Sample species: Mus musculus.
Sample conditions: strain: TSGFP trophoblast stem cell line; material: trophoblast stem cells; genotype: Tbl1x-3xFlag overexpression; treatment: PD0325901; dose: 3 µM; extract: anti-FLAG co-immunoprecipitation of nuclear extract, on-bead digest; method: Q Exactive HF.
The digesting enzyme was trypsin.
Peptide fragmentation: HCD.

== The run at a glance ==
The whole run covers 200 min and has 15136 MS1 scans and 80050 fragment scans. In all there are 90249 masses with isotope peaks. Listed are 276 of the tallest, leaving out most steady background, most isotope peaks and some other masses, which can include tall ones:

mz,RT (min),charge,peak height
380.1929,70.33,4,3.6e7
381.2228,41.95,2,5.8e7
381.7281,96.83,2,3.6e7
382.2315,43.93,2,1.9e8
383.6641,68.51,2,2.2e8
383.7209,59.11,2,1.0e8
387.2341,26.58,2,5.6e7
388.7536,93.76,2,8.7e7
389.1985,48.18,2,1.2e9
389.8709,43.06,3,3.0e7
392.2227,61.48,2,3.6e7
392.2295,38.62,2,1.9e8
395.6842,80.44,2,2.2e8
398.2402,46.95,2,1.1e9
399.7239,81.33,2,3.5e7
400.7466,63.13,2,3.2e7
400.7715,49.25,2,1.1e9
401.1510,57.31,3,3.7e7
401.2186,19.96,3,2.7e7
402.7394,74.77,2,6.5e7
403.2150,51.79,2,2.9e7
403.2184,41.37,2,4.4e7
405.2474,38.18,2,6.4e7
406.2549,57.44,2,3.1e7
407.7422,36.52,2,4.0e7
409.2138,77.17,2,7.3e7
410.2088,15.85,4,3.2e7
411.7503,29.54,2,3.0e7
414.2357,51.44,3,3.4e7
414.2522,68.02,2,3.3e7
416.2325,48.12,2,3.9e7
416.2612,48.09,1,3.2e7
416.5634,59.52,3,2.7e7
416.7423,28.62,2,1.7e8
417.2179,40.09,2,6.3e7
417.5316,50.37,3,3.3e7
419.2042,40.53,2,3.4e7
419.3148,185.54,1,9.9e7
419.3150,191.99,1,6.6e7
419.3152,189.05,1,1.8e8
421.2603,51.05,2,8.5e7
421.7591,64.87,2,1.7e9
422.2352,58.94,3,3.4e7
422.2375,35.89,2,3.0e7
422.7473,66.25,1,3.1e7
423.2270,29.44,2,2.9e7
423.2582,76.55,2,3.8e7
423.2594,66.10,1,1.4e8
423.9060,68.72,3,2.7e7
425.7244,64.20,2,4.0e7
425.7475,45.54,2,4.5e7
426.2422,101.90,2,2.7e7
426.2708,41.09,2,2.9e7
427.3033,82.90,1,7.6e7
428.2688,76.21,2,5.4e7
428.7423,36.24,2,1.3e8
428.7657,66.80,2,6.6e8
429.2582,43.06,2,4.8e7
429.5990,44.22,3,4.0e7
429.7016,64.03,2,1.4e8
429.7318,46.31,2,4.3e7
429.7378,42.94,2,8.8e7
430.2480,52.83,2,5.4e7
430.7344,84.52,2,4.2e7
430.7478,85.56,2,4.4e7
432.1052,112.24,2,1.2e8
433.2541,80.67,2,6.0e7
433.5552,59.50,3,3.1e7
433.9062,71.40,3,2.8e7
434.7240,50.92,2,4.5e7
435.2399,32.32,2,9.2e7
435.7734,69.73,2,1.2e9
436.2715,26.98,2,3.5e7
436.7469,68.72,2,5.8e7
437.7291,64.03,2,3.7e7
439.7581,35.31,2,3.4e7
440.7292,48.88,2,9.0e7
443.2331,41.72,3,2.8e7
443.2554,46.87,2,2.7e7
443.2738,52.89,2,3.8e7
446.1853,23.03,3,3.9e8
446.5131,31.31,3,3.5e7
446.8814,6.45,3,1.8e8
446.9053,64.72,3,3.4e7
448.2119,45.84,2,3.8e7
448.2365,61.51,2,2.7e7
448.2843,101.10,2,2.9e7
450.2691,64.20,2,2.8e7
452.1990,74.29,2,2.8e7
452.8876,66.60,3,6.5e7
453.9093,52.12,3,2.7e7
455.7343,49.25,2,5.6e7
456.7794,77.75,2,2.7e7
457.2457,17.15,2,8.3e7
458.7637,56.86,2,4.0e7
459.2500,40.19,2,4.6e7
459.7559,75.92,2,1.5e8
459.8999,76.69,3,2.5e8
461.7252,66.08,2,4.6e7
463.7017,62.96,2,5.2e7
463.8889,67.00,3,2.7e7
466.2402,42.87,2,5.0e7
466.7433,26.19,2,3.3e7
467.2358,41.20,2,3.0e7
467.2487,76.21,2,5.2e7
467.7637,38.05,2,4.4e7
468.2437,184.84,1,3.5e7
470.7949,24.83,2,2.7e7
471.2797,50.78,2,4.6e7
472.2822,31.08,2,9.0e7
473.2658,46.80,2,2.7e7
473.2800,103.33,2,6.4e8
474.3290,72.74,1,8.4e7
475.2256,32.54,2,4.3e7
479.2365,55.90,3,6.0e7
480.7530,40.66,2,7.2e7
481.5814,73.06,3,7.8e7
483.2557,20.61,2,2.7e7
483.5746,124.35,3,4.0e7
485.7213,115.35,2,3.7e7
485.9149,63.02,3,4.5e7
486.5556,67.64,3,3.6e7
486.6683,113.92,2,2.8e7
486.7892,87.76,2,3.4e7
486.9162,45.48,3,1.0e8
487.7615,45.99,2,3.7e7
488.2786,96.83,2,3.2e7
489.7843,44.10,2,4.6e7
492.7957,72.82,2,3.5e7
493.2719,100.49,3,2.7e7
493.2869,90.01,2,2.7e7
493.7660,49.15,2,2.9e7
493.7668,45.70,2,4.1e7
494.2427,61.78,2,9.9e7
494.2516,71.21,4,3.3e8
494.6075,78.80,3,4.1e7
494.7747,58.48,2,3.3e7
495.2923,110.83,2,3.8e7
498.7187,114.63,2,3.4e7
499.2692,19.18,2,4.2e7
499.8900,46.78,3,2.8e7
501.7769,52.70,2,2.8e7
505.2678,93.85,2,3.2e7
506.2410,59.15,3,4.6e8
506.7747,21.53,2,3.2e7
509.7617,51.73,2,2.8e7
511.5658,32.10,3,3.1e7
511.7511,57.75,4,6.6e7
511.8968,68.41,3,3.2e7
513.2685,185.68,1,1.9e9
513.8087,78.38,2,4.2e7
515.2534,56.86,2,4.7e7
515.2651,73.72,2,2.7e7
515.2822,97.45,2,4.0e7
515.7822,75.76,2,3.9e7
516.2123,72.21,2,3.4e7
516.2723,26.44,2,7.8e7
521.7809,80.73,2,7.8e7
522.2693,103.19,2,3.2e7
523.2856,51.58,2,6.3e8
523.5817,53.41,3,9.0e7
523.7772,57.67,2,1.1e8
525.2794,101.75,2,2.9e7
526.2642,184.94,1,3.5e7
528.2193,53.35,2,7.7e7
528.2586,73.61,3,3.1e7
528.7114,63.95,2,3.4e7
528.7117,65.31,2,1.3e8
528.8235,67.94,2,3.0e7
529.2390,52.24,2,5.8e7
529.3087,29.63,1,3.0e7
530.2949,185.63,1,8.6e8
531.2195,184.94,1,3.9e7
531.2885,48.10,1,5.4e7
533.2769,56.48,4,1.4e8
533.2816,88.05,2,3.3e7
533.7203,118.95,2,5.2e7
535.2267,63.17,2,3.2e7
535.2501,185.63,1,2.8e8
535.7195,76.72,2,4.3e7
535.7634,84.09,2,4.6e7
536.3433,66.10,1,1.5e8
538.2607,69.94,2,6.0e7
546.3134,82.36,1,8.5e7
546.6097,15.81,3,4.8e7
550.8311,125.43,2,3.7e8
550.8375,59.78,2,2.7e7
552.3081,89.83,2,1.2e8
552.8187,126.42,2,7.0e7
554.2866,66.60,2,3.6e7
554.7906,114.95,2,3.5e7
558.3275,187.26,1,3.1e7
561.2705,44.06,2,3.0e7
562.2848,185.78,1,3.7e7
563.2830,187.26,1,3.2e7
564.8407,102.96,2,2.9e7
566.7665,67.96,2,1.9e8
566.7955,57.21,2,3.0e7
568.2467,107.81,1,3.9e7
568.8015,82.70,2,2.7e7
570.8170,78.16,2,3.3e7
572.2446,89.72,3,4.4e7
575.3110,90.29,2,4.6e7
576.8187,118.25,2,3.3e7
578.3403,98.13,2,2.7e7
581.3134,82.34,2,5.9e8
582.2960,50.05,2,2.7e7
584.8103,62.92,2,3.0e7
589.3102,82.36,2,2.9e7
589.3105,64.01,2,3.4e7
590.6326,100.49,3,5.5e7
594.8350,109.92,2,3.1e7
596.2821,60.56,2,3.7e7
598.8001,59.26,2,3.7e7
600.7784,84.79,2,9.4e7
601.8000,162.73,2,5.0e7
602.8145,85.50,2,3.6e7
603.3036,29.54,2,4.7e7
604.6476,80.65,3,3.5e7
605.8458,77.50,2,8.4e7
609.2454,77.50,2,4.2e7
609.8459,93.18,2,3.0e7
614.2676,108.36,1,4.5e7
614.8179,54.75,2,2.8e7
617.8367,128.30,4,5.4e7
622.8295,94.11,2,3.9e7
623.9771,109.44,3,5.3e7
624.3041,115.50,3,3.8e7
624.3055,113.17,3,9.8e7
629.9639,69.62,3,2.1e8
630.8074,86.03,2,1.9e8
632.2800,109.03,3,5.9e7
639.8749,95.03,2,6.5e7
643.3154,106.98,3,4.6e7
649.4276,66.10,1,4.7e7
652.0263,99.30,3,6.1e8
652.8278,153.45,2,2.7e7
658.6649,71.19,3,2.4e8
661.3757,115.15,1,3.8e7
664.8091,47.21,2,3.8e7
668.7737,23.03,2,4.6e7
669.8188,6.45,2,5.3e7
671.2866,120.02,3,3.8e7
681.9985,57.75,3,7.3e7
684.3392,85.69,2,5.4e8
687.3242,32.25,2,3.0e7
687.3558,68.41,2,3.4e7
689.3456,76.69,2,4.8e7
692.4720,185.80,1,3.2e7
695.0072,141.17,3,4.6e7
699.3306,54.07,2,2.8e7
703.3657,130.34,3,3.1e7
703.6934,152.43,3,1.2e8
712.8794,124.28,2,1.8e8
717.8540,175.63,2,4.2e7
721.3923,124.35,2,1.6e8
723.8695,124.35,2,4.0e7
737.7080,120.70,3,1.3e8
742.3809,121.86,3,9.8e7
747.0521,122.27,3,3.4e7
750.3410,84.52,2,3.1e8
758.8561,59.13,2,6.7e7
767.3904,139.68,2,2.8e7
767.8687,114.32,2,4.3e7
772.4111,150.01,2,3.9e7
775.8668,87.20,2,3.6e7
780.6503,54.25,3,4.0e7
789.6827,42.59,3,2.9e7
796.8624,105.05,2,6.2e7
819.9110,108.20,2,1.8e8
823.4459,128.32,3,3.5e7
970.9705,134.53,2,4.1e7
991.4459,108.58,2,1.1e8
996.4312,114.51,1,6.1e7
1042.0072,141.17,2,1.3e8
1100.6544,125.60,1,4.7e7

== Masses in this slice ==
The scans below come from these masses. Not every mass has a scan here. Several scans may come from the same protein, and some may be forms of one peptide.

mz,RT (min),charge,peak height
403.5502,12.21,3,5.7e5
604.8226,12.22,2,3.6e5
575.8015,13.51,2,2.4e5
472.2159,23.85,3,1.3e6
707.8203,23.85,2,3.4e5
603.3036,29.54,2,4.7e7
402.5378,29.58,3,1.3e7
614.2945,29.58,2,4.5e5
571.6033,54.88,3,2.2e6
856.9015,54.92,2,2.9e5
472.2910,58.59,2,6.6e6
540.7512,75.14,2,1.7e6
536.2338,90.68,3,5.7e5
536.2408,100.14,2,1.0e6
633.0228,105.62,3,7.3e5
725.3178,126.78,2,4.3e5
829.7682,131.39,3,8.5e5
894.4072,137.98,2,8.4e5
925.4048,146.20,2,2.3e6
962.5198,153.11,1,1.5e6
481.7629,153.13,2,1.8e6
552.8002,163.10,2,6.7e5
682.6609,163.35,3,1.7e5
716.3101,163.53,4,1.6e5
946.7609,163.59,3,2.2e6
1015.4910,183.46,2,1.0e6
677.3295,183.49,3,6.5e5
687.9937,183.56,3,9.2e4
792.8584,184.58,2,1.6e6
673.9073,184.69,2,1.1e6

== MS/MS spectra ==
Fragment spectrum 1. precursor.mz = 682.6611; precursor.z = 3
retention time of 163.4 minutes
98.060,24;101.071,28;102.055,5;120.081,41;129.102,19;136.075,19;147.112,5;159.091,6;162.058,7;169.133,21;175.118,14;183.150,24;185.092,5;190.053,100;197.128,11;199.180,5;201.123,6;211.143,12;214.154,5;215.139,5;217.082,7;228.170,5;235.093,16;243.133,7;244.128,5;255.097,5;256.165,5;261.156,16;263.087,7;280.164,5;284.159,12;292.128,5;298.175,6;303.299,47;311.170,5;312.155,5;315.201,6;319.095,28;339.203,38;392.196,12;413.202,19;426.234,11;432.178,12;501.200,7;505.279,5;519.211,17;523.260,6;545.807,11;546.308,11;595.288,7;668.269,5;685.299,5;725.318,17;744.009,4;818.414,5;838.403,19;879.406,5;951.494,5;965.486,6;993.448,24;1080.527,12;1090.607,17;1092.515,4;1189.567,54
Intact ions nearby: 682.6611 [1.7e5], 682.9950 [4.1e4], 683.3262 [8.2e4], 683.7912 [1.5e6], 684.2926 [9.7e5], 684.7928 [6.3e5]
Ion assignments: 101.071 (immonium Q); 102.055 (immonium E); 129.102 (y1-H2O); 147.112 (y1); 162.058 (a1); 190.053 (b1); 244.128 (y2-NH3); 255.097 (b2-CH4SO); 261.156 (y2); 280.164 (internal LSP-H2O); 298.175 (internal LSP); 311.170 (internal PVN); 319.095 (b2); 339.203 (internal PLQ); 392.196 (y3); 426.234 (internal SPLQ); 432.178 (b3); 501.200 (b4-H2O); 505.279 (y4); 519.211 (b4); 595.288 (y10++); 685.299 (internal PVNENM); 879.406 (y7); 993.448 (y8); 1092.515 (y9); 1189.567 (y10)
Candidate: [Acetyl]-M[Oxidation]ELSPLQPVNENMLMNK, probability 0.99
From: DNA topoisomerase 2-alpha (Top2a, Q01320)

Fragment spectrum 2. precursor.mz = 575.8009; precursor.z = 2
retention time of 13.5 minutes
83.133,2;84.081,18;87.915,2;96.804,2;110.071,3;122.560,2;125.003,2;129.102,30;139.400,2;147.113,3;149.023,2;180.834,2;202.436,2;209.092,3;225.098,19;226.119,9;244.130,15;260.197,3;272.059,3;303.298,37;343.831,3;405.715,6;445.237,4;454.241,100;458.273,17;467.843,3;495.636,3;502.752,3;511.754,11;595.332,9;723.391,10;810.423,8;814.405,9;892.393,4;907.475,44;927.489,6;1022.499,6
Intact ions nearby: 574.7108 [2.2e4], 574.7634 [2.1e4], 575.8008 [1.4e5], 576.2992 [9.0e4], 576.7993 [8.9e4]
Ion assignments: 84.081 (immonium K-NH3); 110.071 (immonium H); 226.119 (b2-H2O); 244.130 (b2); 405.715 (y8++); 445.237 (y9-H2O++); 454.241 (y9++); 458.273 (y4); 502.752 (y10-H2O++); 511.754 (y10++); 595.332 (y5); 723.391 (y7); 810.423 (y8); 907.475 (y9); 1022.499 (y10)
Candidate: KDPSGAHPSVR, probability 0.99
From: KH domain-containing, RNA-binding, signal transduction-associated protein 1 (Khdrbs1, Q60749)

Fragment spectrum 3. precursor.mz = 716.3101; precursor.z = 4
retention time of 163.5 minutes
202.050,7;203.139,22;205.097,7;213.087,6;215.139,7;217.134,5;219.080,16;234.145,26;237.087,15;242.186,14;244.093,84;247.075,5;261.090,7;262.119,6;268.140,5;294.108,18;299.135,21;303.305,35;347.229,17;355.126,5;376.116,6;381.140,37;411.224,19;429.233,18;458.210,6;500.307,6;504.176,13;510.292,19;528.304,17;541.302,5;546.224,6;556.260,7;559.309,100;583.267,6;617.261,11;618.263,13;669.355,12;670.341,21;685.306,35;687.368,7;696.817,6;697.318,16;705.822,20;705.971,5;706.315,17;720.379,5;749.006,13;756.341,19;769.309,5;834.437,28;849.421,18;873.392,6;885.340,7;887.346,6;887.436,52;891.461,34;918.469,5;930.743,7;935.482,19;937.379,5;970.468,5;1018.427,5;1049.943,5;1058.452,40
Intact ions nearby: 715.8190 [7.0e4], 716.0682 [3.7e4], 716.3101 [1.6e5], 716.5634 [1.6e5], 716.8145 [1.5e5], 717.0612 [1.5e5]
Ion assignments: 234.145 (y2); 244.093 (b3); 347.229 (y3); 376.116 (internal DME); 504.176 (b5); 541.302 (y5-H2O); 559.309 (y5); 617.261 (b6); 669.355 (y6-H2O); 670.341 (y6-NH3); 687.368 (y6); 834.437 (y7); 935.482 (y8); 937.379 (y16++)
Candidate: AGDMELKPFSGEDYTC[Methylthio]ITFQPDLSK and an aluminium ion in place of three protons (+23.958 Da), position not fixed by the fragments, probability 0.40; or none of these, probability 0.60
From: DNA topoisomerase 2-alpha (Top2a, Q01320), if the peptide is right

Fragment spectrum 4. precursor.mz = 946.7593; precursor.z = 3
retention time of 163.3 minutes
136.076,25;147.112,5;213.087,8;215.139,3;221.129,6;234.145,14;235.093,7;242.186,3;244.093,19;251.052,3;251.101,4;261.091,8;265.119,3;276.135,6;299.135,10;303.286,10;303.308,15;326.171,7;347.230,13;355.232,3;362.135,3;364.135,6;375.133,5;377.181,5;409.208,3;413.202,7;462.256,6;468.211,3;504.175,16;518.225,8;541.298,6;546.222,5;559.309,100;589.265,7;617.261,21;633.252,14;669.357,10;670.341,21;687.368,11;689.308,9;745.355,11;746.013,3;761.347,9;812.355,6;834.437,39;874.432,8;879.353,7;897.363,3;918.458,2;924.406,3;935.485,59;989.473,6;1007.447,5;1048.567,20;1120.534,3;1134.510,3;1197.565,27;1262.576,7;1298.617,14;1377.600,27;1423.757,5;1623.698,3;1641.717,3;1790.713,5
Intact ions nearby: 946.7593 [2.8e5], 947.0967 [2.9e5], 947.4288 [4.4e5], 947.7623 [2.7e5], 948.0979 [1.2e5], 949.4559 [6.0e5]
Ion assignments: 136.076 (immonium Y); 147.112 (y1); 213.087 (internal PD); 215.139 (internal IT); 234.145 (y2); 242.186 (internal LK); 244.093 (b3); 251.052 (internal TC[Methylthio]); 261.091 (internal ME); 265.119 (internal YT); 276.135 (internal FQ); 326.171 (internal PDL); 347.230 (y3); 364.135 (internal TC[Methylthio]I); 375.133 (b4); 377.181 (internal TFQ); 409.208 (y7-NH3++); 413.202 (internal PDLS); 462.256 (y4); 504.175 (b5); 518.225 (internal PFSGE); 541.298 (y5-H2O); 559.309 (y5); 589.265 (a6); 617.261 (b6); 633.252 (internal PFSGED); 669.357 (y6-H2O); 670.341 (y6-NH3); 687.368 (y6); 689.308 (b13++); 745.355 (b7); 812.355 (b15-H2O++); 834.437 (y7); 918.458 (y8-NH3); 935.485 (y8); 989.473 (b9); 1048.567 (y9); 1197.565 (y10); 1262.576 (b12); 1298.617 (y11); 1377.600 (b13); 1623.698 (b15-H2O); 1641.717 (b15); 1790.713 (b16)
Candidate: AGDMELKPFSGEDYTC[Methylthio]ITFQPDLSK, probability 0.99
From: DNA topoisomerase 2-alpha (Top2a, Q01320)

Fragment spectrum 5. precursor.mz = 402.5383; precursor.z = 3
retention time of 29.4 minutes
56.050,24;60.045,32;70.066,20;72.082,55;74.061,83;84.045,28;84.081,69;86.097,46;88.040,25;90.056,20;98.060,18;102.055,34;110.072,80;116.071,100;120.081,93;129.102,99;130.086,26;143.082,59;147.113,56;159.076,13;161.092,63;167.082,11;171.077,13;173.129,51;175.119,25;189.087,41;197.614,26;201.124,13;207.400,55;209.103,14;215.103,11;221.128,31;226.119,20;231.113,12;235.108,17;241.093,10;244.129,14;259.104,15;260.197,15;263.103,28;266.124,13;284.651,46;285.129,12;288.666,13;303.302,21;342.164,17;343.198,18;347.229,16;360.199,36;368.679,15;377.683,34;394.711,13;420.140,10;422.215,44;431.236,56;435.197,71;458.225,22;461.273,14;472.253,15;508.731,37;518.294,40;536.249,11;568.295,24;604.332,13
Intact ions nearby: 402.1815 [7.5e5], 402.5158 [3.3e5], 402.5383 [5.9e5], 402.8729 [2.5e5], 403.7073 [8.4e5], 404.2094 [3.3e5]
Ion assignments: 60.045 (immonium S); 72.082 (immonium V); 74.061 (y1++); 84.045 (immonium E-H2O); 84.081 (immonium K-NH3); 86.097 (immonium L/I); 88.040 (a1); 102.055 (immonium E); 129.102 (y1-H2O); 130.086 (y1-NH3); 147.113 (y1); 226.119 (b2-H2O); 241.093 (internal GNS-H2O); 244.129 (b2); 259.104 (internal GNS); 260.197 (y2); 285.129 (b5-H2O++); 343.198 (b3); 347.229 (y3); 458.225 (b4); 461.273 (y4); 518.294 (y5)
Candidate: DKVDETGNSLK, probability 0.99
From: DNA topoisomerase 2-alpha (Top2a, Q01320)

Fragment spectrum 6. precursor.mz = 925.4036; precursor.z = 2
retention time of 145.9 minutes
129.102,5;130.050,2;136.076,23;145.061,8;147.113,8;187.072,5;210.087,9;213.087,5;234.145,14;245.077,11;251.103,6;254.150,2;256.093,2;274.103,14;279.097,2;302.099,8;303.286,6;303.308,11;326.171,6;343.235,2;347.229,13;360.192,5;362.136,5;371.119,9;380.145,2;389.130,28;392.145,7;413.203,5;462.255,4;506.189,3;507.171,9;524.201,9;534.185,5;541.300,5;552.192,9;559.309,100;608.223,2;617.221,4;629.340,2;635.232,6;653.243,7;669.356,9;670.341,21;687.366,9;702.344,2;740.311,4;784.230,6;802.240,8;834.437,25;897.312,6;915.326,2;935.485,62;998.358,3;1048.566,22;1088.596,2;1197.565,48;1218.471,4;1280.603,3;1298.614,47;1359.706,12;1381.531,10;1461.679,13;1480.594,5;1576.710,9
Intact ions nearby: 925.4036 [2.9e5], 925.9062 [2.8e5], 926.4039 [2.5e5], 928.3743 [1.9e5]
Against scan 4, the neutral mass is about 988.46 Da lighter. Recurring here: scan 4's y4, y5, y6, y7, y8, y9, y10 and y11. Shifted by that mass: scan 4's b13 to 389.130 (b4 here), b15 to 653.243 (b6 here), b16 to 802.240 (b7 here).
Ion assignments: 129.102 (y1-H2O); 136.076 (immonium Y); 145.061 (b2); 147.113 (y1); 187.072 (internal GE); 213.087 (internal PD); 234.145 (y2); 245.077 (internal ED); 251.103 (internal DY-CO); 256.093 (b3-H2O); 274.103 (b3); 279.097 (internal DY); 302.099 (internal GED); 326.171 (internal PDL); 347.229 (y3); 362.136 (internal DYT-H2O); 371.119 (b4-H2O); 380.145 (internal DYT); 389.130 (b4); 413.203 (internal PDLS); 462.255 (y4); 524.201 (a5); 534.185 (b5-H2O); 541.300 (y5-H2O); 552.192 (b5); 559.309 (y5); 635.232 (b6-H2O); 653.243 (b6); 669.356 (y6-H2O); 670.341 (y6-NH3); 687.366 (y6); 784.230 (b7-H2O); 802.240 (b7); 834.437 (y7); 897.312 (b8-H2O); 915.326 (b8); 935.485 (y8); 998.358 (b9-H2O); 1048.566 (y9); 1197.565 (y10); 1280.603 (y11-H2O); 1298.614 (y11); 1461.679 (y12); 1576.710 (y13)
Candidate: SGEDYTC[Methylthio]ITFQPDLSK, probability 0.99
From: DNA topoisomerase 2-alpha (Top2a, Q01320)

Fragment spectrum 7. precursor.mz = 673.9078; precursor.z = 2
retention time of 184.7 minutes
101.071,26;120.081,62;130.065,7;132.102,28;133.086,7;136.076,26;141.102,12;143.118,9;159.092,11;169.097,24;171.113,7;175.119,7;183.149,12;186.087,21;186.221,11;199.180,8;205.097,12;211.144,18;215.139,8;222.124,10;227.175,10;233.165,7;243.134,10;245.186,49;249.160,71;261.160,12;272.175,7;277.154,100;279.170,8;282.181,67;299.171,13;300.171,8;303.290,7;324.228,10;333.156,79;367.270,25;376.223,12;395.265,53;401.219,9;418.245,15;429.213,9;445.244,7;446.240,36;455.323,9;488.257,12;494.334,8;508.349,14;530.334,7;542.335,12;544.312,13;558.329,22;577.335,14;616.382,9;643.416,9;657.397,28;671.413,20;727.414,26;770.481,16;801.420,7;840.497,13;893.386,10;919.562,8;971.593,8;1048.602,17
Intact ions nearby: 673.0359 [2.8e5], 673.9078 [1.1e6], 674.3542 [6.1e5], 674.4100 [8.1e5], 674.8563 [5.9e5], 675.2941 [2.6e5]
Ion assignments: 101.071 (immonium Q); 120.081 (immonium F); 132.102 (y1); 136.076 (immonium Y); 227.175 (y2-H2O); 245.186 (y2); 249.160 (a2); 277.154 (b2); 282.181 (internal PAL); 299.171 (internal GQL); 333.156 (internal FGQ); 376.223 (b3); 395.265 (internal PALI); 446.240 (internal IFGQ); 542.335 (internal PALIF); 544.312 (b5); 577.335 (y5); 657.397 (b6); 770.481 (b7); 971.593 (y9)
Candidate: IYVPALIFGQLL, probability 0.99
From: DNA topoisomerase 2-alpha (Top2a, Q01320)

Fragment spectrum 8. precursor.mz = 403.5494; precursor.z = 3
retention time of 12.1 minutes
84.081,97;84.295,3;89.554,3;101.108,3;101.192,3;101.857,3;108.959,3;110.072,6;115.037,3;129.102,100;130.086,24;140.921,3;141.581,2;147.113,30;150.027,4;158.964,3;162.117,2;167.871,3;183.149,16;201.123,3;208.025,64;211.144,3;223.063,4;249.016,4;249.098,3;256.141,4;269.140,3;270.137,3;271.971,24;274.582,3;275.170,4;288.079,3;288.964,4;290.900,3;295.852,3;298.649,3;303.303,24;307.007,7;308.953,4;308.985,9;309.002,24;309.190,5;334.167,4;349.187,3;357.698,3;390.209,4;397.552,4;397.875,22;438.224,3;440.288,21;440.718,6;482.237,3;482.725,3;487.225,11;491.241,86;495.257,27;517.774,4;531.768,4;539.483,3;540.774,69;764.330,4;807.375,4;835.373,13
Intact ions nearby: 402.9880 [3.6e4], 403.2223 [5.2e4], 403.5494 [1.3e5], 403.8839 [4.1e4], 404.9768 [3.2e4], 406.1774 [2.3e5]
Ion assignments: 84.081 (immonium K-NH3); 101.108 (a1); 129.102 (y1-H2O); 130.086 (y1-NH3); 147.113 (y1); 201.123 (y2-NH3); 211.144 (b2-NH3); 275.170 (y3); 349.187 (b7-NH3++); 357.698 (b7++); 397.875 (precursor-NH3+++); 440.718 (y9++); 482.237 (y10-H2O++); 482.725 (y10-NH3++); 491.241 (y10++); 495.257 (y5); 531.768 (b11++); 540.774 (y11++)
Candidate: KVTGGRN[Deamidated]GYGAK, probability 0.98
From: DNA topoisomerase 2-alpha (Top2a, Q01320) (or a close relative)

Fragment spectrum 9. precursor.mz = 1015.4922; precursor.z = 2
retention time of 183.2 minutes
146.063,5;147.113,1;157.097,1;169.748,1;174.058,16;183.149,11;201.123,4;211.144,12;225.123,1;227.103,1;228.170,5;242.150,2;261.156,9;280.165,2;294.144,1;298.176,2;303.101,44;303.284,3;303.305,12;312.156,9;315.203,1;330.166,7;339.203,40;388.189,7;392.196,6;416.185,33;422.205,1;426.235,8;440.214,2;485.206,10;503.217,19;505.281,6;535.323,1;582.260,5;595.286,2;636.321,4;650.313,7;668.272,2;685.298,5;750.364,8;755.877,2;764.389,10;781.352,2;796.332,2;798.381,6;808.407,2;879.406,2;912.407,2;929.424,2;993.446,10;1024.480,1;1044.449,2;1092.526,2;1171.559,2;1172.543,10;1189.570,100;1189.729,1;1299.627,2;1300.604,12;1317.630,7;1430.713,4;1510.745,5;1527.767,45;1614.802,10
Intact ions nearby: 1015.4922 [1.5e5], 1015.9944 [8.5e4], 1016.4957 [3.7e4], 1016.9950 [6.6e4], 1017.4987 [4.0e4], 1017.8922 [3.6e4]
Against scan 1, the neutral mass is about 15.99 Da lighter. Shared peaks include scan 1's y2, y3, y4, y7, y8, y9, y10 and y10++. Shifted by that mass: that scan's b1 to 174.058, b2 to 303.101, b3 to 416.185, b4 to 503.217.
Ion assignments: 146.063 (a1); 147.113 (y1); 174.058 (b1); 183.149 (internal PL-CO); 201.123 (internal LS); 211.144 (internal PL); 242.150 (internal LQ); 261.156 (y2); 280.165 (internal LSP-H2O); 298.176 (internal LSP); 303.101 (b2); 312.156 (internal ELS-H2O); 330.166 (internal ELS); 339.203 (internal PLQ); 388.189 (a3); 392.196 (y3); 416.185 (b3); 426.235 (internal SPLQ); 440.214 (internal PVNE); 485.206 (b4-H2O); 503.217 (b4); 505.281 (y4); 535.323 (internal PLQPV); 582.260 (b5-H2O); 595.286 (y10++); 636.321 (y5); 650.313 (y11-H2O++); 685.298 (internal PVNENM); 750.364 (y6); 755.877 (y13-NH3++); 764.389 (y13++); 879.406 (y7); 993.446 (y8); 1092.526 (y9); 1171.559 (y10-H2O); 1172.543 (y10-NH3); 1189.570 (y10); 1299.627 (y11-H2O); 1300.604 (y11-NH3); 1317.630 (y11); 1430.713 (y12); 1510.745 (y13-NH3); 1527.767 (y13); 1614.802 (y14)
Candidate: [Acetyl]-MELSPLQPVNENMLMNK, probability 0.99
From: DNA topoisomerase 2-alpha (Top2a, Q01320)

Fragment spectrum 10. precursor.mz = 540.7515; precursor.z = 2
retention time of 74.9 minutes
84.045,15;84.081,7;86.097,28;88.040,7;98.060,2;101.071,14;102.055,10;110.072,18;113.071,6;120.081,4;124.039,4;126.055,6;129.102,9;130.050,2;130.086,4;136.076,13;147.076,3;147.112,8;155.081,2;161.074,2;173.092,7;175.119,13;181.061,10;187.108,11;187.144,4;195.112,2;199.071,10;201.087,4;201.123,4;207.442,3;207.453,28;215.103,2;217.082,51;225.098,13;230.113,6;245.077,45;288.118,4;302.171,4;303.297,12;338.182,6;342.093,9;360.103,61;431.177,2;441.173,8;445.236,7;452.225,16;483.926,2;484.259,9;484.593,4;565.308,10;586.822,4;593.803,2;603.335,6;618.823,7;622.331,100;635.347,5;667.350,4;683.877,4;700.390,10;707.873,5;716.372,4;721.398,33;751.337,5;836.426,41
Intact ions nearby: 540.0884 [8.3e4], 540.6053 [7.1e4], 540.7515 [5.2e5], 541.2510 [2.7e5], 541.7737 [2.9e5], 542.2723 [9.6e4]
Ion assignments: 84.045 (immonium E-H2O); 86.097 (immonium L/I); 88.040 (a1); 102.055 (immonium E); 136.076 (immonium Y); 175.119 (y1); 187.108 (internal DV-CO); 215.103 (internal DV); 217.082 (a2); 245.077 (b2); 338.182 (y2); 342.093 (b3-H2O); 360.103 (b3); 452.225 (y3); 565.308 (y4); 622.331 (y5); 721.398 (y6); 836.426 (y7)
Candidate: DEDVGINYR, probability 0.99
From: DNA topoisomerase 2-alpha (Top2a, Q01320)

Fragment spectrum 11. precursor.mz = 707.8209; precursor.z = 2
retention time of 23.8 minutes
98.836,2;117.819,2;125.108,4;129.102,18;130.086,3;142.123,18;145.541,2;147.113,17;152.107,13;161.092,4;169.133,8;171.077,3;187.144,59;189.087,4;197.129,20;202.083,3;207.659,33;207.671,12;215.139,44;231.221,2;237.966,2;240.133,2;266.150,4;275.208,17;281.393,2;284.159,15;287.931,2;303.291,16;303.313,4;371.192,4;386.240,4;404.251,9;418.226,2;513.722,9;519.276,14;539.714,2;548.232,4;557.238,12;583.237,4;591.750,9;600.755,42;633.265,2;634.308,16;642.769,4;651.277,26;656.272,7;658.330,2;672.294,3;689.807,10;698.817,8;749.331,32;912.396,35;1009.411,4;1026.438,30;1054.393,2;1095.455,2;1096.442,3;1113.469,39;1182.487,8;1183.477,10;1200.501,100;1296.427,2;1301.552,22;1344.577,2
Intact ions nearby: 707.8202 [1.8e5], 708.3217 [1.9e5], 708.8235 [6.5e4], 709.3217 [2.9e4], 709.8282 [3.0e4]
Ion assignments: 129.102 (y1-H2O); 130.086 (y1-NH3); 147.113 (y1); 161.092 (internal TS-CO); 171.077 (internal TS-H2O); 187.144 (a2); 189.087 (internal TS); 197.129 (b2-H2O); 202.083 (internal SN); 215.139 (b2); 275.208 (y2); 284.159 (b3-H2O); 371.192 (b4-H2O); 386.240 (y3-H2O); 404.251 (y3); 513.722 (y8++); 519.276 (y4); 548.232 (y9-H2O++); 557.238 (y9++); 591.750 (y10-H2O++); 600.755 (y10++); 634.308 (y5); 642.769 (y11-NH3++); 651.277 (y11++); 698.817 (precursor-H2O++); 749.331 (y6); 912.396 (y7); 1009.411 (y8-NH3); 1026.438 (y8); 1095.455 (y9-H2O); 1096.442 (y9-NH3); 1113.469 (y9); 1182.487 (y10-H2O); 1183.477 (y10-NH3); 1200.501 (y10); 1301.552 (y11)
Candidate: LTSSNYDDDEKK, probability 0.99
From: DNA topoisomerase 2-alpha (Top2a, Q01320) (or a close relative)

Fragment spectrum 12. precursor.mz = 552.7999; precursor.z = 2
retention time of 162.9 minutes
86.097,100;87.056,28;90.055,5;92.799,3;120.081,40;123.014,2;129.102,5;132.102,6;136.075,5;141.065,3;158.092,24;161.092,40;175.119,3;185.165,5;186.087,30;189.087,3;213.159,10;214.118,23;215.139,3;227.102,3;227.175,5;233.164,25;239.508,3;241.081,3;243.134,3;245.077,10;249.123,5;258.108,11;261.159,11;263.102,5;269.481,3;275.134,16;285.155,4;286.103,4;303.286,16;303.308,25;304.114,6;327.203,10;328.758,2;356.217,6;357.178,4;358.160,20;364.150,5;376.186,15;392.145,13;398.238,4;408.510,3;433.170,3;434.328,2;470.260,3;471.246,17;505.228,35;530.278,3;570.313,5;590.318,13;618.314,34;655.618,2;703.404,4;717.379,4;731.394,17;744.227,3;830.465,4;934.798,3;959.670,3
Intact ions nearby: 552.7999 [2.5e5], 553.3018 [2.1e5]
Ion assignments: 86.097 (immonium L/I); 87.056 (immonium N); 90.055 (y1); 120.081 (immonium F); 158.092 (internal NA-CO); 161.092 (y2); 185.165 (internal LV-CO); 186.087 (internal NA); 213.159 (internal LV); 214.118 (internal VN); 215.139 (internal EI-CO); 227.175 (internal IL); 233.164 (a2); 243.134 (internal EI); 245.077 (internal DE); 258.108 (y3-NH3); 261.159 (b2); 263.102 (internal FD); 275.134 (y3); 285.155 (internal VNA); 327.203 (internal LVN); 356.217 (internal EIL); 357.178 (y4-NH3); 358.160 (internal DEI); 376.186 (b3); 392.145 (internal FDE); 398.238 (internal LVNA); 470.260 (y5-NH3); 471.246 (internal DEIL); 505.228 (b4); 590.318 (a5); 618.314 (b5); 703.404 (a6); 731.394 (b6); 830.465 (b7)
Candidate: IFDEILVNAA, probability 0.99
From: DNA topoisomerase 2-alpha (Top2a, Q01320) (or a close relative)

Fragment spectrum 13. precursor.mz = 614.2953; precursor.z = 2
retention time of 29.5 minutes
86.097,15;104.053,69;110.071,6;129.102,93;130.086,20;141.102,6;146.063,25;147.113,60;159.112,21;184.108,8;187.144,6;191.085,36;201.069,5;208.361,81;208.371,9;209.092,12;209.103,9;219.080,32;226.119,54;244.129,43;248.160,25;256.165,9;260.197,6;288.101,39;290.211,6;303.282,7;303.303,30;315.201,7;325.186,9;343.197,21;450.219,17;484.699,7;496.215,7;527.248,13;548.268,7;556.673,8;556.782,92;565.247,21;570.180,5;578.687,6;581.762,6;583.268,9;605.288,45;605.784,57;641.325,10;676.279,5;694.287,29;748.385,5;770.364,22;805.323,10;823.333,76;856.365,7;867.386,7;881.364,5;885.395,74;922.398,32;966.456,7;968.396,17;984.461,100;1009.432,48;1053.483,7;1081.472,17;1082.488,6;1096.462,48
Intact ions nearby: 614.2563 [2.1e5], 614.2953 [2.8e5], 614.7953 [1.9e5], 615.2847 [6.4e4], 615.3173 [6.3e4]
Against scan 5, this peptide measures about 21.98 Da heavier. The peaks in common include that scan's b2, b3, y1 and y2.
Ion assignments: 86.097 (immonium L/I); 129.102 (y1-H2O); 130.086 (y1-NH3); 147.113 (y1); 226.119 (b2-H2O); 244.129 (b2); 260.197 (y2); 315.201 (a3); 325.186 (b3-H2O); 343.197 (b3); 484.699 (b9++); 548.268 (y10-NH3++); 556.782 (y10++); 605.288 (precursor-H2O++); 605.784 (precursor-NH3++); 770.364 (y7); 867.386 (y8-H2O); 881.364 (b8); 885.395 (y8); 966.456 (y9-H2O); 968.396 (b9); 984.461 (y9); 1053.483 (a10); 1081.472 (b10)
Candidate: DKVDETGNSLK with a sodium ion in place of a proton (+21.982 Da) (unlocalised), probability 0.90
From: DNA topoisomerase 2-alpha (Top2a, Q01320)

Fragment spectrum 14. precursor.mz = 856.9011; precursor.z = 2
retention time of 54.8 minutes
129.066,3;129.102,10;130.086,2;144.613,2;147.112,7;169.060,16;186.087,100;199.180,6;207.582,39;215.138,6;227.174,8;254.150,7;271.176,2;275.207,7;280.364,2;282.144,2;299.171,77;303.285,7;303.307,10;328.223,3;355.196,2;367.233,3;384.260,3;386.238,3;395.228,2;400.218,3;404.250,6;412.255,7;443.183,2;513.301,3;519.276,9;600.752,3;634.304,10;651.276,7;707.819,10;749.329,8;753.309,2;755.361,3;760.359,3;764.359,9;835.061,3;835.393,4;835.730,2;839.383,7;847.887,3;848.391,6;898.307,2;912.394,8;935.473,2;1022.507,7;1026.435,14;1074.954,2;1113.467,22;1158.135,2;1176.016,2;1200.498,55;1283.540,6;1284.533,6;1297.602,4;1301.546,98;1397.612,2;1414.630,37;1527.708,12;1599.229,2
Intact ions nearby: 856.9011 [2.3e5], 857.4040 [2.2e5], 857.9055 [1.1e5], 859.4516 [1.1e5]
Against scan 11, this peptide measures about 298.16 Da heavier. Recurring here: scan 11's y6, y7, y8, y9, y10, y10++, y11 and y11++. Moved by the same mass: scan 11's b2 to 513.301 (b5 here).
Ion assignments: 129.102 (y1-H2O); 130.086 (y1-NH3); 147.112 (y1); 169.060 (b2-NH3); 186.087 (b2); 199.180 (internal LL-CO); 215.138 (internal LT); 227.174 (internal LL); 271.176 (a3); 275.207 (y2); 282.144 (b3-NH3); 299.171 (b3); 328.223 (internal LLT); 384.260 (a4); 386.238 (y3-H2O); 395.228 (b4-NH3); 404.250 (y3); 412.255 (b4); 513.301 (b5); 519.276 (y4); 600.752 (y10++); 634.304 (y5); 651.276 (y11++); 707.819 (y12++); 749.329 (y6); 755.361 (y13-H2O++); 764.359 (y13++); 847.887 (precursor-H2O++); 848.391 (precursor-NH3++); 912.394 (y7); 1026.435 (y8); 1113.467 (y9); 1200.498 (y10); 1283.540 (y11-H2O); 1284.533 (y11-H2O isotope); 1301.546 (y11); 1397.612 (y12-NH3); 1414.630 (y12); 1527.708 (y13)
Candidate: GQLLTSSNYDDDEKK, probability 0.99
From: DNA topoisomerase 2-alpha (Top2a, Q01320) (or a close relative)

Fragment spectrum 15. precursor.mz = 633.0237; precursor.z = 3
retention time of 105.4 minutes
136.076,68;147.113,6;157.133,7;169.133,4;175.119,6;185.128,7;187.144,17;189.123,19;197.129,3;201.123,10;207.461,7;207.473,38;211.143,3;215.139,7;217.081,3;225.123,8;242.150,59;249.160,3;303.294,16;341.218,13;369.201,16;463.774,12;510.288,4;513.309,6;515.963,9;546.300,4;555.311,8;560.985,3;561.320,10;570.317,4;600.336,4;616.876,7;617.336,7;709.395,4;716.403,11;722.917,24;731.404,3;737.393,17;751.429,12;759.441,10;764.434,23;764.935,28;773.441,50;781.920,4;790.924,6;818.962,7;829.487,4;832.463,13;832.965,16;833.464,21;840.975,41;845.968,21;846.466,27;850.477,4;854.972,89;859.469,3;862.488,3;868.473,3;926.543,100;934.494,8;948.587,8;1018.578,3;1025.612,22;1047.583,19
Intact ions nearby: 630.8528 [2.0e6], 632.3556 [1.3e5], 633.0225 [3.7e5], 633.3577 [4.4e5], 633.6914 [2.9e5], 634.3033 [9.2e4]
Ion assignments: 136.076 (immonium Y); 189.123 (y2); 217.081 (internal DT); 242.150 (internal QL); 369.201 (b6++); 600.336 (b5); 616.876 (b10++); 709.395 (a6); 722.917 (b12++); 737.393 (b6); 764.434 (b13-H2O++); 764.935 (b13-NH3++); 773.441 (b13++); 832.463 (b7-H2O); 845.968 (b14-H2O++); 846.466 (b14-NH3++); 850.477 (b7); 854.972 (b14++); 934.494 (y8); 1047.583 (y9)
Candidate: KTQLEHILLRPDTYIG, probability 0.99
From: DNA topoisomerase 2-alpha (Top2a, Q01320) (or a close relative)

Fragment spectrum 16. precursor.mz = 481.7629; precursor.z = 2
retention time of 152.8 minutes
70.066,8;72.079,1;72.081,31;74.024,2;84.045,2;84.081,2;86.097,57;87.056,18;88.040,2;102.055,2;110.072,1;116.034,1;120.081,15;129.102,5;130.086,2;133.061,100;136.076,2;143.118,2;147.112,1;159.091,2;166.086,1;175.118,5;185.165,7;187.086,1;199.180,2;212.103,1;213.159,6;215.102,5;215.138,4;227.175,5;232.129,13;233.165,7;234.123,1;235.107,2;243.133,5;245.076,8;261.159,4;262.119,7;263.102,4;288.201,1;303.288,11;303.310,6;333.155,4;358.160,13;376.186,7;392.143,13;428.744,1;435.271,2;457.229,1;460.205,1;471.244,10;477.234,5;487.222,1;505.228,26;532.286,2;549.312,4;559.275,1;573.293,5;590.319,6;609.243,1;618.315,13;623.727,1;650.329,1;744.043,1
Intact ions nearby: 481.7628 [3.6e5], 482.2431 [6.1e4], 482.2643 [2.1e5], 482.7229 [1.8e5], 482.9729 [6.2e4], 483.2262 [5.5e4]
Against scan 12, the neutral mass is about 142.07 Da lighter. Shared peaks include scan 12's b2, b3, b4 and b5. Shifted by that mass: that scan's y3 to 133.061 (y1 here).
Ion assignments: 72.081 (immonium V); 84.045 (immonium E-H2O); 86.097 (immonium L/I); 87.056 (immonium N); 88.040 (immonium D); 102.055 (immonium E); 116.034 (y1-NH3); 120.081 (immonium F); 133.061 (y1); 185.165 (internal LV-CO); 199.180 (internal IL-CO); 213.159 (internal LV); 215.102 (y2-NH3); 215.138 (internal EI-CO); 227.175 (internal IL); 232.129 (y2); 233.165 (a2); 235.107 (internal FD-CO); 243.133 (internal EI); 245.076 (internal DE); 261.159 (b2); 263.102 (internal FD); 358.160 (internal DEI); 376.186 (b3); 392.143 (internal FDE); 471.244 (internal DEIL); 477.234 (a4); 487.222 (b4-H2O); 505.228 (b4); 590.319 (a5); 618.315 (b5)
Candidate: IFDEILVN, probability 0.98
From: DNA topoisomerase 2-alpha (Top2a, Q01320) (or a close relative)

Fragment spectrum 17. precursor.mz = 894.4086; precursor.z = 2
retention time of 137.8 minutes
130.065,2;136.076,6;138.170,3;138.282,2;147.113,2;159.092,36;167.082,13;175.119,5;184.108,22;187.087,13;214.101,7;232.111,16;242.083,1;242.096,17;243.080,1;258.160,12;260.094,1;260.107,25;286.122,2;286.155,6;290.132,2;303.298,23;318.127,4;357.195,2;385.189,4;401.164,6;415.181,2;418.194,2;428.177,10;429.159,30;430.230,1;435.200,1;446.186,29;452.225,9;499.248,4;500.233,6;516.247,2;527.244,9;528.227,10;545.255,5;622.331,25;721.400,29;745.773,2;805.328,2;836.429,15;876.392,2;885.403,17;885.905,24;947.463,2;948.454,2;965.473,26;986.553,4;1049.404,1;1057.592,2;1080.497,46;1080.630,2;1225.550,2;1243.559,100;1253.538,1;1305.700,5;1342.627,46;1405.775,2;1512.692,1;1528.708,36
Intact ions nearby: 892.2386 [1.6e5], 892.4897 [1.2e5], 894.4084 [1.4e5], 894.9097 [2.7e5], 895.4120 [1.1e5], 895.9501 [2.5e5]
Against scan 10, the neutral mass is about 707.31 Da heavier. Recurring here: scan 10's y1, y3, y5, y6 and y7.
Ion assignments: 136.076 (immonium Y); 159.092 (immonium W); 175.119 (y1); 232.111 (a2); 242.096 (b2-H2O); 243.080 (b2-NH3); 258.160 (internal WV-CO); 260.107 (b2); 286.155 (internal WV); 290.132 (internal MW-CO); 318.127 (internal MW); 418.194 (a3); 428.177 (b3-H2O); 429.159 (b3-NH3); 435.200 (y3-NH3); 446.186 (b3); 452.225 (y3); 527.244 (b4-H2O); 528.227 (b4-NH3); 545.255 (b4); 622.331 (y5); 721.400 (y6); 805.328 (b6-H2O); 836.429 (y7); 885.403 (precursor-H2O++); 885.905 (precursor-H2O++ isotope); 947.463 (y8-H2O); 965.473 (y8); 1049.404 (b8-H2O); 1080.497 (y9); 1225.550 (y10-H2O); 1243.559 (y10); 1342.627 (y11); 1528.708 (y12)
Candidate: QMWVYDEDVGINYR, probability 0.99
From: DNA topoisomerase 2-alpha (Top2a, Q01320)

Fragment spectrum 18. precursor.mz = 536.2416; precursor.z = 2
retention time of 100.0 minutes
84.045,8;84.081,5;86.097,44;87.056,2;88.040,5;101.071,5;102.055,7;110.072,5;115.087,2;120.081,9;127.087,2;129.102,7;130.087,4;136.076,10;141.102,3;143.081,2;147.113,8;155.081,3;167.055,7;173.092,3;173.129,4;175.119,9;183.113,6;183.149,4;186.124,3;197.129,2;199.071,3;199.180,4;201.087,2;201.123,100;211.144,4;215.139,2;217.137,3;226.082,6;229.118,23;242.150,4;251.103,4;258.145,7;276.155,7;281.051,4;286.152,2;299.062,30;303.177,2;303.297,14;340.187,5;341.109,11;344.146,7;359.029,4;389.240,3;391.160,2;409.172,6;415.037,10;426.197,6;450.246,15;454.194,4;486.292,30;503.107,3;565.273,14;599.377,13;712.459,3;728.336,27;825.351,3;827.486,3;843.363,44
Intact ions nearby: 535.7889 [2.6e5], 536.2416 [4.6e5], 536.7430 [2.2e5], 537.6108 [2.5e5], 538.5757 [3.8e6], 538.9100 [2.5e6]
Ion assignments: 84.045 (immonium Q-NH3); 86.097 (immonium L/I); 88.040 (a1); 101.071 (immonium Q); 120.081 (immonium F); 136.076 (immonium Y); 175.119 (y1); 201.123 (a2); 229.118 (b2); 286.152 (y2-NH3); 303.177 (y2); 344.146 (b3); 391.160 (internal DFQ); 450.246 (y3); 565.273 (y4); 728.336 (y5); 825.351 (y6-H2O); 843.363 (y6)
Candidate: DLDYDFQR, probability 0.99
From: Heterogeneous nuclear ribonucleoproteins C1/C2 (Hnrnpc, Q9Z204)

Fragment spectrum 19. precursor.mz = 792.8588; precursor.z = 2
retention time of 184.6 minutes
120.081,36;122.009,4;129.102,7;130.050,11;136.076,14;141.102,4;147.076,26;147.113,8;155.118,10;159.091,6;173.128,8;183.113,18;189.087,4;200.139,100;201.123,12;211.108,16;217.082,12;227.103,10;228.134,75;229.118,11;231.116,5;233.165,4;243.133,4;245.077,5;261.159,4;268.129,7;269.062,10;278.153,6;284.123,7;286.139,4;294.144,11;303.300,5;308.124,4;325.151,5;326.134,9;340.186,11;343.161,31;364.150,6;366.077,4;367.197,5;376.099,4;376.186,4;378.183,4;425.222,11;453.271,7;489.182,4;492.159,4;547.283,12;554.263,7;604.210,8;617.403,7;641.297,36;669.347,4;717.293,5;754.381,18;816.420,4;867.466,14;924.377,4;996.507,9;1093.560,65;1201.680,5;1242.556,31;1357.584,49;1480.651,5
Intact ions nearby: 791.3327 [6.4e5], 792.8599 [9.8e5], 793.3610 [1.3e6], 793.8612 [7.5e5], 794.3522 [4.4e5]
Ion assignments: 120.081 (immonium F); 129.102 (y1-H2O); 147.113 (y1); 173.128 (internal IS-CO); 183.113 (internal IS-H2O); 189.087 (internal SE-CO); 200.139 (a2); 201.123 (internal IS); 211.108 (b2-NH3); 217.082 (internal SE); 227.103 (internal PE); 228.134 (b2); 229.118 (internal LD); 243.133 (internal EL); 278.153 (y2); 325.151 (b3-H2O); 326.134 (b3-NH3); 340.186 (internal PEL); 343.161 (b3); 364.150 (internal SEF); 376.099 (internal C[Methylthio]PE); 425.222 (y3); 453.271 (internal PELI); 489.182 (internal C[Methylthio]PEL); 492.159 (b4); 547.283 (y9++); 554.263 (y4); 641.297 (y5); 669.347 (internal PELISE); 754.381 (y6); 867.466 (y7); 996.507 (y8); 1093.560 (y9); 1242.556 (y10); 1357.584 (y11)
Candidate: NLDC[Methylthio]PELISEFMK, probability 0.99
From: Chromobox protein homolog 5 (Cbx5, Q61686)

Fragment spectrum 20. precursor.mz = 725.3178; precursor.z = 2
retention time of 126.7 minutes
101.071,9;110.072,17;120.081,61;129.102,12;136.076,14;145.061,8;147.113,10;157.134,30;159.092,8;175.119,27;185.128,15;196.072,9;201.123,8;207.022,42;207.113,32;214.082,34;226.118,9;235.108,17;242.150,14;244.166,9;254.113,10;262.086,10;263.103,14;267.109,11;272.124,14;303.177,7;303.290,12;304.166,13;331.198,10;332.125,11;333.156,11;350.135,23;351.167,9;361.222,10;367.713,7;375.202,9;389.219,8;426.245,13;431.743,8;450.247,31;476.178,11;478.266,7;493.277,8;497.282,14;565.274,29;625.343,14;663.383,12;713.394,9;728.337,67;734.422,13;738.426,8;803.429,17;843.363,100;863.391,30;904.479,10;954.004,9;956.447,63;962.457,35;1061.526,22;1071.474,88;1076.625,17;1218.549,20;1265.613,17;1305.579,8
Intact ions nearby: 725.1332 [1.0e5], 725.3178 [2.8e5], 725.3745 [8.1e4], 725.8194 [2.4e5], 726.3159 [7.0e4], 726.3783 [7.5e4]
Against scan 18, the neutral mass is about 378.15 Da heavier. The peaks in common include scan 18's y1, y2, y3, y4, y5 and y6.
Ion assignments: 101.071 (immonium Q); 120.081 (immonium F); 136.076 (immonium Y); 145.061 (b2); 175.119 (y1); 207.113 (internal SF-CO); 214.082 (b3-H2O); 235.108 (internal SF); 263.103 (internal FD); 303.177 (y2); 332.125 (internal SFD-H2O); 350.135 (internal SFD); 450.247 (y3); 476.178 (b5-H2O); 565.274 (y4); 728.337 (y5); 843.363 (y6); 956.447 (y7); 1071.474 (y8); 1218.549 (y9); 1305.579 (y10)
Candidate: GSSFDLDYDFQR, probability 0.99
From: a variant or close relative of Heterogeneous nuclear ribonucleoproteins C1/C2 (Hnrnpc, Q9Z204)

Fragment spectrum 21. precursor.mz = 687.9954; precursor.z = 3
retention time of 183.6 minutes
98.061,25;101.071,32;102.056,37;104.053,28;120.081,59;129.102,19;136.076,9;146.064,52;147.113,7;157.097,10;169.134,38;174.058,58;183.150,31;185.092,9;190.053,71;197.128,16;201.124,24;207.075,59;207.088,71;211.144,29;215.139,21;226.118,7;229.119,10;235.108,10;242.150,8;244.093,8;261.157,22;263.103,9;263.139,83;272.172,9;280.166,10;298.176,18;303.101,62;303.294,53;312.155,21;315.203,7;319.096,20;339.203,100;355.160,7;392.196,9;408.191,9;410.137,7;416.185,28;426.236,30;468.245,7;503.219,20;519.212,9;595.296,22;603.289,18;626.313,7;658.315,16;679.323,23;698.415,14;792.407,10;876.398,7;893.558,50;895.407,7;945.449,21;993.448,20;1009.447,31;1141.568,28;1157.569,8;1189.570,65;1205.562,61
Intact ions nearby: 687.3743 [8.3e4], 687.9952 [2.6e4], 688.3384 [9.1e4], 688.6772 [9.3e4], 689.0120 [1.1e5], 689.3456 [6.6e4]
Ion assignments: 101.071 (immonium Q); 102.056 (immonium E); 104.053 (immonium M); 129.102 (y1-H2O); 147.113 (y1); 190.053 (b1); 261.157 (y2); 319.096 (b2); 392.196 (y3); 519.212 (b4); 603.289 (y10++); 658.315 (y11-H2O++); 895.407 (y7); 945.449 (y8-CH4SO); 1009.447 (y8); 1141.568 (y10-CH4SO); 1205.562 (y10)
Candidate: [Acetyl]-M[Oxidation]ELSPLQPVNENM[Oxidation]LMNK, probability 0.40; or [Acetyl]-M[Oxidation]ELSPLQPVNENMLM[Oxidation]NK, probability 0.40; or [Acetyl]-MELSP[Oxidation]LQPVNENM[Oxidation]LMNK, probability 0.05; or [Acetyl]-MELSP[Oxidation]LQPVNENMLM[Oxidation]NK, probability 0.05
From: DNA topoisomerase 2-alpha (Top2a, Q01320)

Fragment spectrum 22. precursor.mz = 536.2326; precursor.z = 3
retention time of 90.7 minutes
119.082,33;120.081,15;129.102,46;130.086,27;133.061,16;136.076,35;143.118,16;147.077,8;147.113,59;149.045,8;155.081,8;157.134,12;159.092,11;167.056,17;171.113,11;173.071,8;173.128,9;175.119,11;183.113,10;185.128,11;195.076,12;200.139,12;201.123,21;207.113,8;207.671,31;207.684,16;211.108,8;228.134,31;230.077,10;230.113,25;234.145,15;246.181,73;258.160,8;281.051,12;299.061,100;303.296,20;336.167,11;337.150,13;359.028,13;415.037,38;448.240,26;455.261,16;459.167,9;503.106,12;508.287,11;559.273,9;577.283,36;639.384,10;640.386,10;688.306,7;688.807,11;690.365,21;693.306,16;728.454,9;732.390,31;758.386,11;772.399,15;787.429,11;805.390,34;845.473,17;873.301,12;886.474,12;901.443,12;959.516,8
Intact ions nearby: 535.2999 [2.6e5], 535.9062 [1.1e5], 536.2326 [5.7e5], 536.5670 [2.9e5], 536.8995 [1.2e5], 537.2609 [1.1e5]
Ion assignments: 129.102 (y1-H2O); 130.086 (y1-NH3); 147.113 (y1); 230.113 (b2); 246.181 (y2); 448.240 (y4); 559.273 (y5-H2O); 577.283 (y5); 690.365 (y6)
Candidate: TQGSSMSVDLESDVK + an aluminium ion in place of three protons (+23.958 Da) (site open), probability 0.40; or none of these, probability 0.60
From: a variant or close relative of DNA topoisomerase 2-alpha (Top2a, Q01320), if the peptide is right

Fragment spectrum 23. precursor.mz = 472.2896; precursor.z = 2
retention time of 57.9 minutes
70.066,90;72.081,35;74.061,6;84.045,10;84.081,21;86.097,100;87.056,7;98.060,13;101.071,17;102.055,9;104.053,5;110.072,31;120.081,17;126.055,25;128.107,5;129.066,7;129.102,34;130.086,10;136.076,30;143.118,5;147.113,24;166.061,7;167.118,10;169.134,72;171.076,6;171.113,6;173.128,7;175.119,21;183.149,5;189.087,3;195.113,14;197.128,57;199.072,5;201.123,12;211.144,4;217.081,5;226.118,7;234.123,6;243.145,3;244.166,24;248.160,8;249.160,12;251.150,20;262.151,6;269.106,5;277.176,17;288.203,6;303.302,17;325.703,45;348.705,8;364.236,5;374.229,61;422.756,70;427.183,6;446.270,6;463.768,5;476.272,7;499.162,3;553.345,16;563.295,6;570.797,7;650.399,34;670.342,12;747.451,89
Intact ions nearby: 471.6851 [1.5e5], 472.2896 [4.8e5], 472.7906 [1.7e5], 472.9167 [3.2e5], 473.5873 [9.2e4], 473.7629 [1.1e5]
Ion assignments: 70.066 (immonium P); 72.081 (immonium V); 86.097 (immonium L/I); 167.118 (internal PP-CO); 169.134 (a2); 175.119 (y1); 183.149 (internal PI-CO); 195.113 (internal PP); 197.128 (b2); 211.144 (internal PI); 277.176 (y5++); 325.703 (y6++); 374.229 (y7++); 422.756 (y8++); 553.345 (y5); 650.399 (y6); 747.451 (y7)
Candidate: VPPPPPIAR, probability 0.75; or none of these, probability 0.25
From: Heterogeneous nuclear ribonucleoproteins C1/C2 (Hnrnpc, Q9Z204), if the peptide is right

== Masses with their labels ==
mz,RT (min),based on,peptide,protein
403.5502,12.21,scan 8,KVTGGRN[Deamidated]GYGAK,Top2a (or a close relative)
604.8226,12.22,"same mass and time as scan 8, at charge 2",KVTGGRN[Deamidated]GYGAK,Top2a (or a close relative)
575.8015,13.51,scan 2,KDPSGAHPSVR,Khdrbs1
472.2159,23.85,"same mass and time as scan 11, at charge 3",LTSSNYDDDEKK,Top2a (or a close relative)
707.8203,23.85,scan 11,LTSSNYDDDEKK,Top2a (or a close relative)
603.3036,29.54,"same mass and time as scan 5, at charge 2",DKVDETGNSLK,Top2a
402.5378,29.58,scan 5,DKVDETGNSLK,Top2a
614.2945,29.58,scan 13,"DKVDETGNSLK plus a sodium ion in place of a proton (+21.982 Da), site not determined",Top2a
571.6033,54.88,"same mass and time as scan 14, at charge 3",GQLLTSSNYDDDEKK,Top2a (or a close relative)
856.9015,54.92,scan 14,GQLLTSSNYDDDEKK,Top2a (or a close relative)
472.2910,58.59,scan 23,VPPPPPIAR (uncertain),"Hnrnpc, if the peptide is right"
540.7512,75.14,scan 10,DEDVGINYR,Top2a
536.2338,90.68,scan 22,"TQGSSMSVDLESDVK, carrying an aluminium ion in place of three protons (+23.958 Da) at an undetermined site (only a guess)","a variant or close relative of Top2a, if the peptide is right"
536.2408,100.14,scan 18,DLDYDFQR,Hnrnpc
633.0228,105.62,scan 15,KTQLEHILLRPDTYIG,Top2a (or a close relative)
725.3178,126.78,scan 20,GSSFDLDYDFQR,a variant or close relative of Hnrnpc
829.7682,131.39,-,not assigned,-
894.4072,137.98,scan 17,QMWVYDEDVGINYR,Top2a
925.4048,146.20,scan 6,SGEDYTC[Methylthio]ITFQPDLSK,Top2a
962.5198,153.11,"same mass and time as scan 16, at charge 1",IFDEILVN,Top2a (or a close relative)
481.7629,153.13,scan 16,IFDEILVN,Top2a (or a close relative)
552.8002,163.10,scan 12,IFDEILVNAA,Top2a (or a close relative)
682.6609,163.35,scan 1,[Acetyl]-M[Oxidation]ELSPLQPVNENMLMNK,Top2a
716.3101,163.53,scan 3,"AGDMELKPFSGEDYTC[Methylthio]ITFQPDLSK, carrying an aluminium ion in place of three protons (+23.958 Da) at an undetermined site (only a guess)","Top2a, if the peptide is right"
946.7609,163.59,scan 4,AGDMELKPFSGEDYTC[Methylthio]ITFQPDLSK,Top2a
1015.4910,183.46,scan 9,[Acetyl]-MELSPLQPVNENMLMNK,Top2a
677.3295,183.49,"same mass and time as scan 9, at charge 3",[Acetyl]-MELSPLQPVNENMLMNK,Top2a
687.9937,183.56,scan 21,[Acetyl]-M[Oxidation]ELSPLQPVNENM[Oxidation]LMNK (site uncertain),Top2a
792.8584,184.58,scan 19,NLDC[Methylthio]PELISEFMK,Cbx5
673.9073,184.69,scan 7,IYVPALIFGQLL,Top2a

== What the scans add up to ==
- Scans 1, 4, 5, 6, 7, 8, 9, 10, 11, 12, 13, 14, 15, 16, 17 and 21: 13 peptides of DNA topoisomerase 2-alpha (Top2a, Q01320). These scans cover residues 1-17, 36-51, 59-72, 83-92, 134-167, 200-224 and 276-286 of its 1528 residues. 6 of the peptides could also come from a close relative. Scans 3 and 22 may belong here too.
- Scans 18 and 20: 2 peptides of Heterogeneous nuclear ribonucleoproteins C1/C2 (Hnrnpc, Q9Z204) or of its close relatives. Scan 23 may belong here too.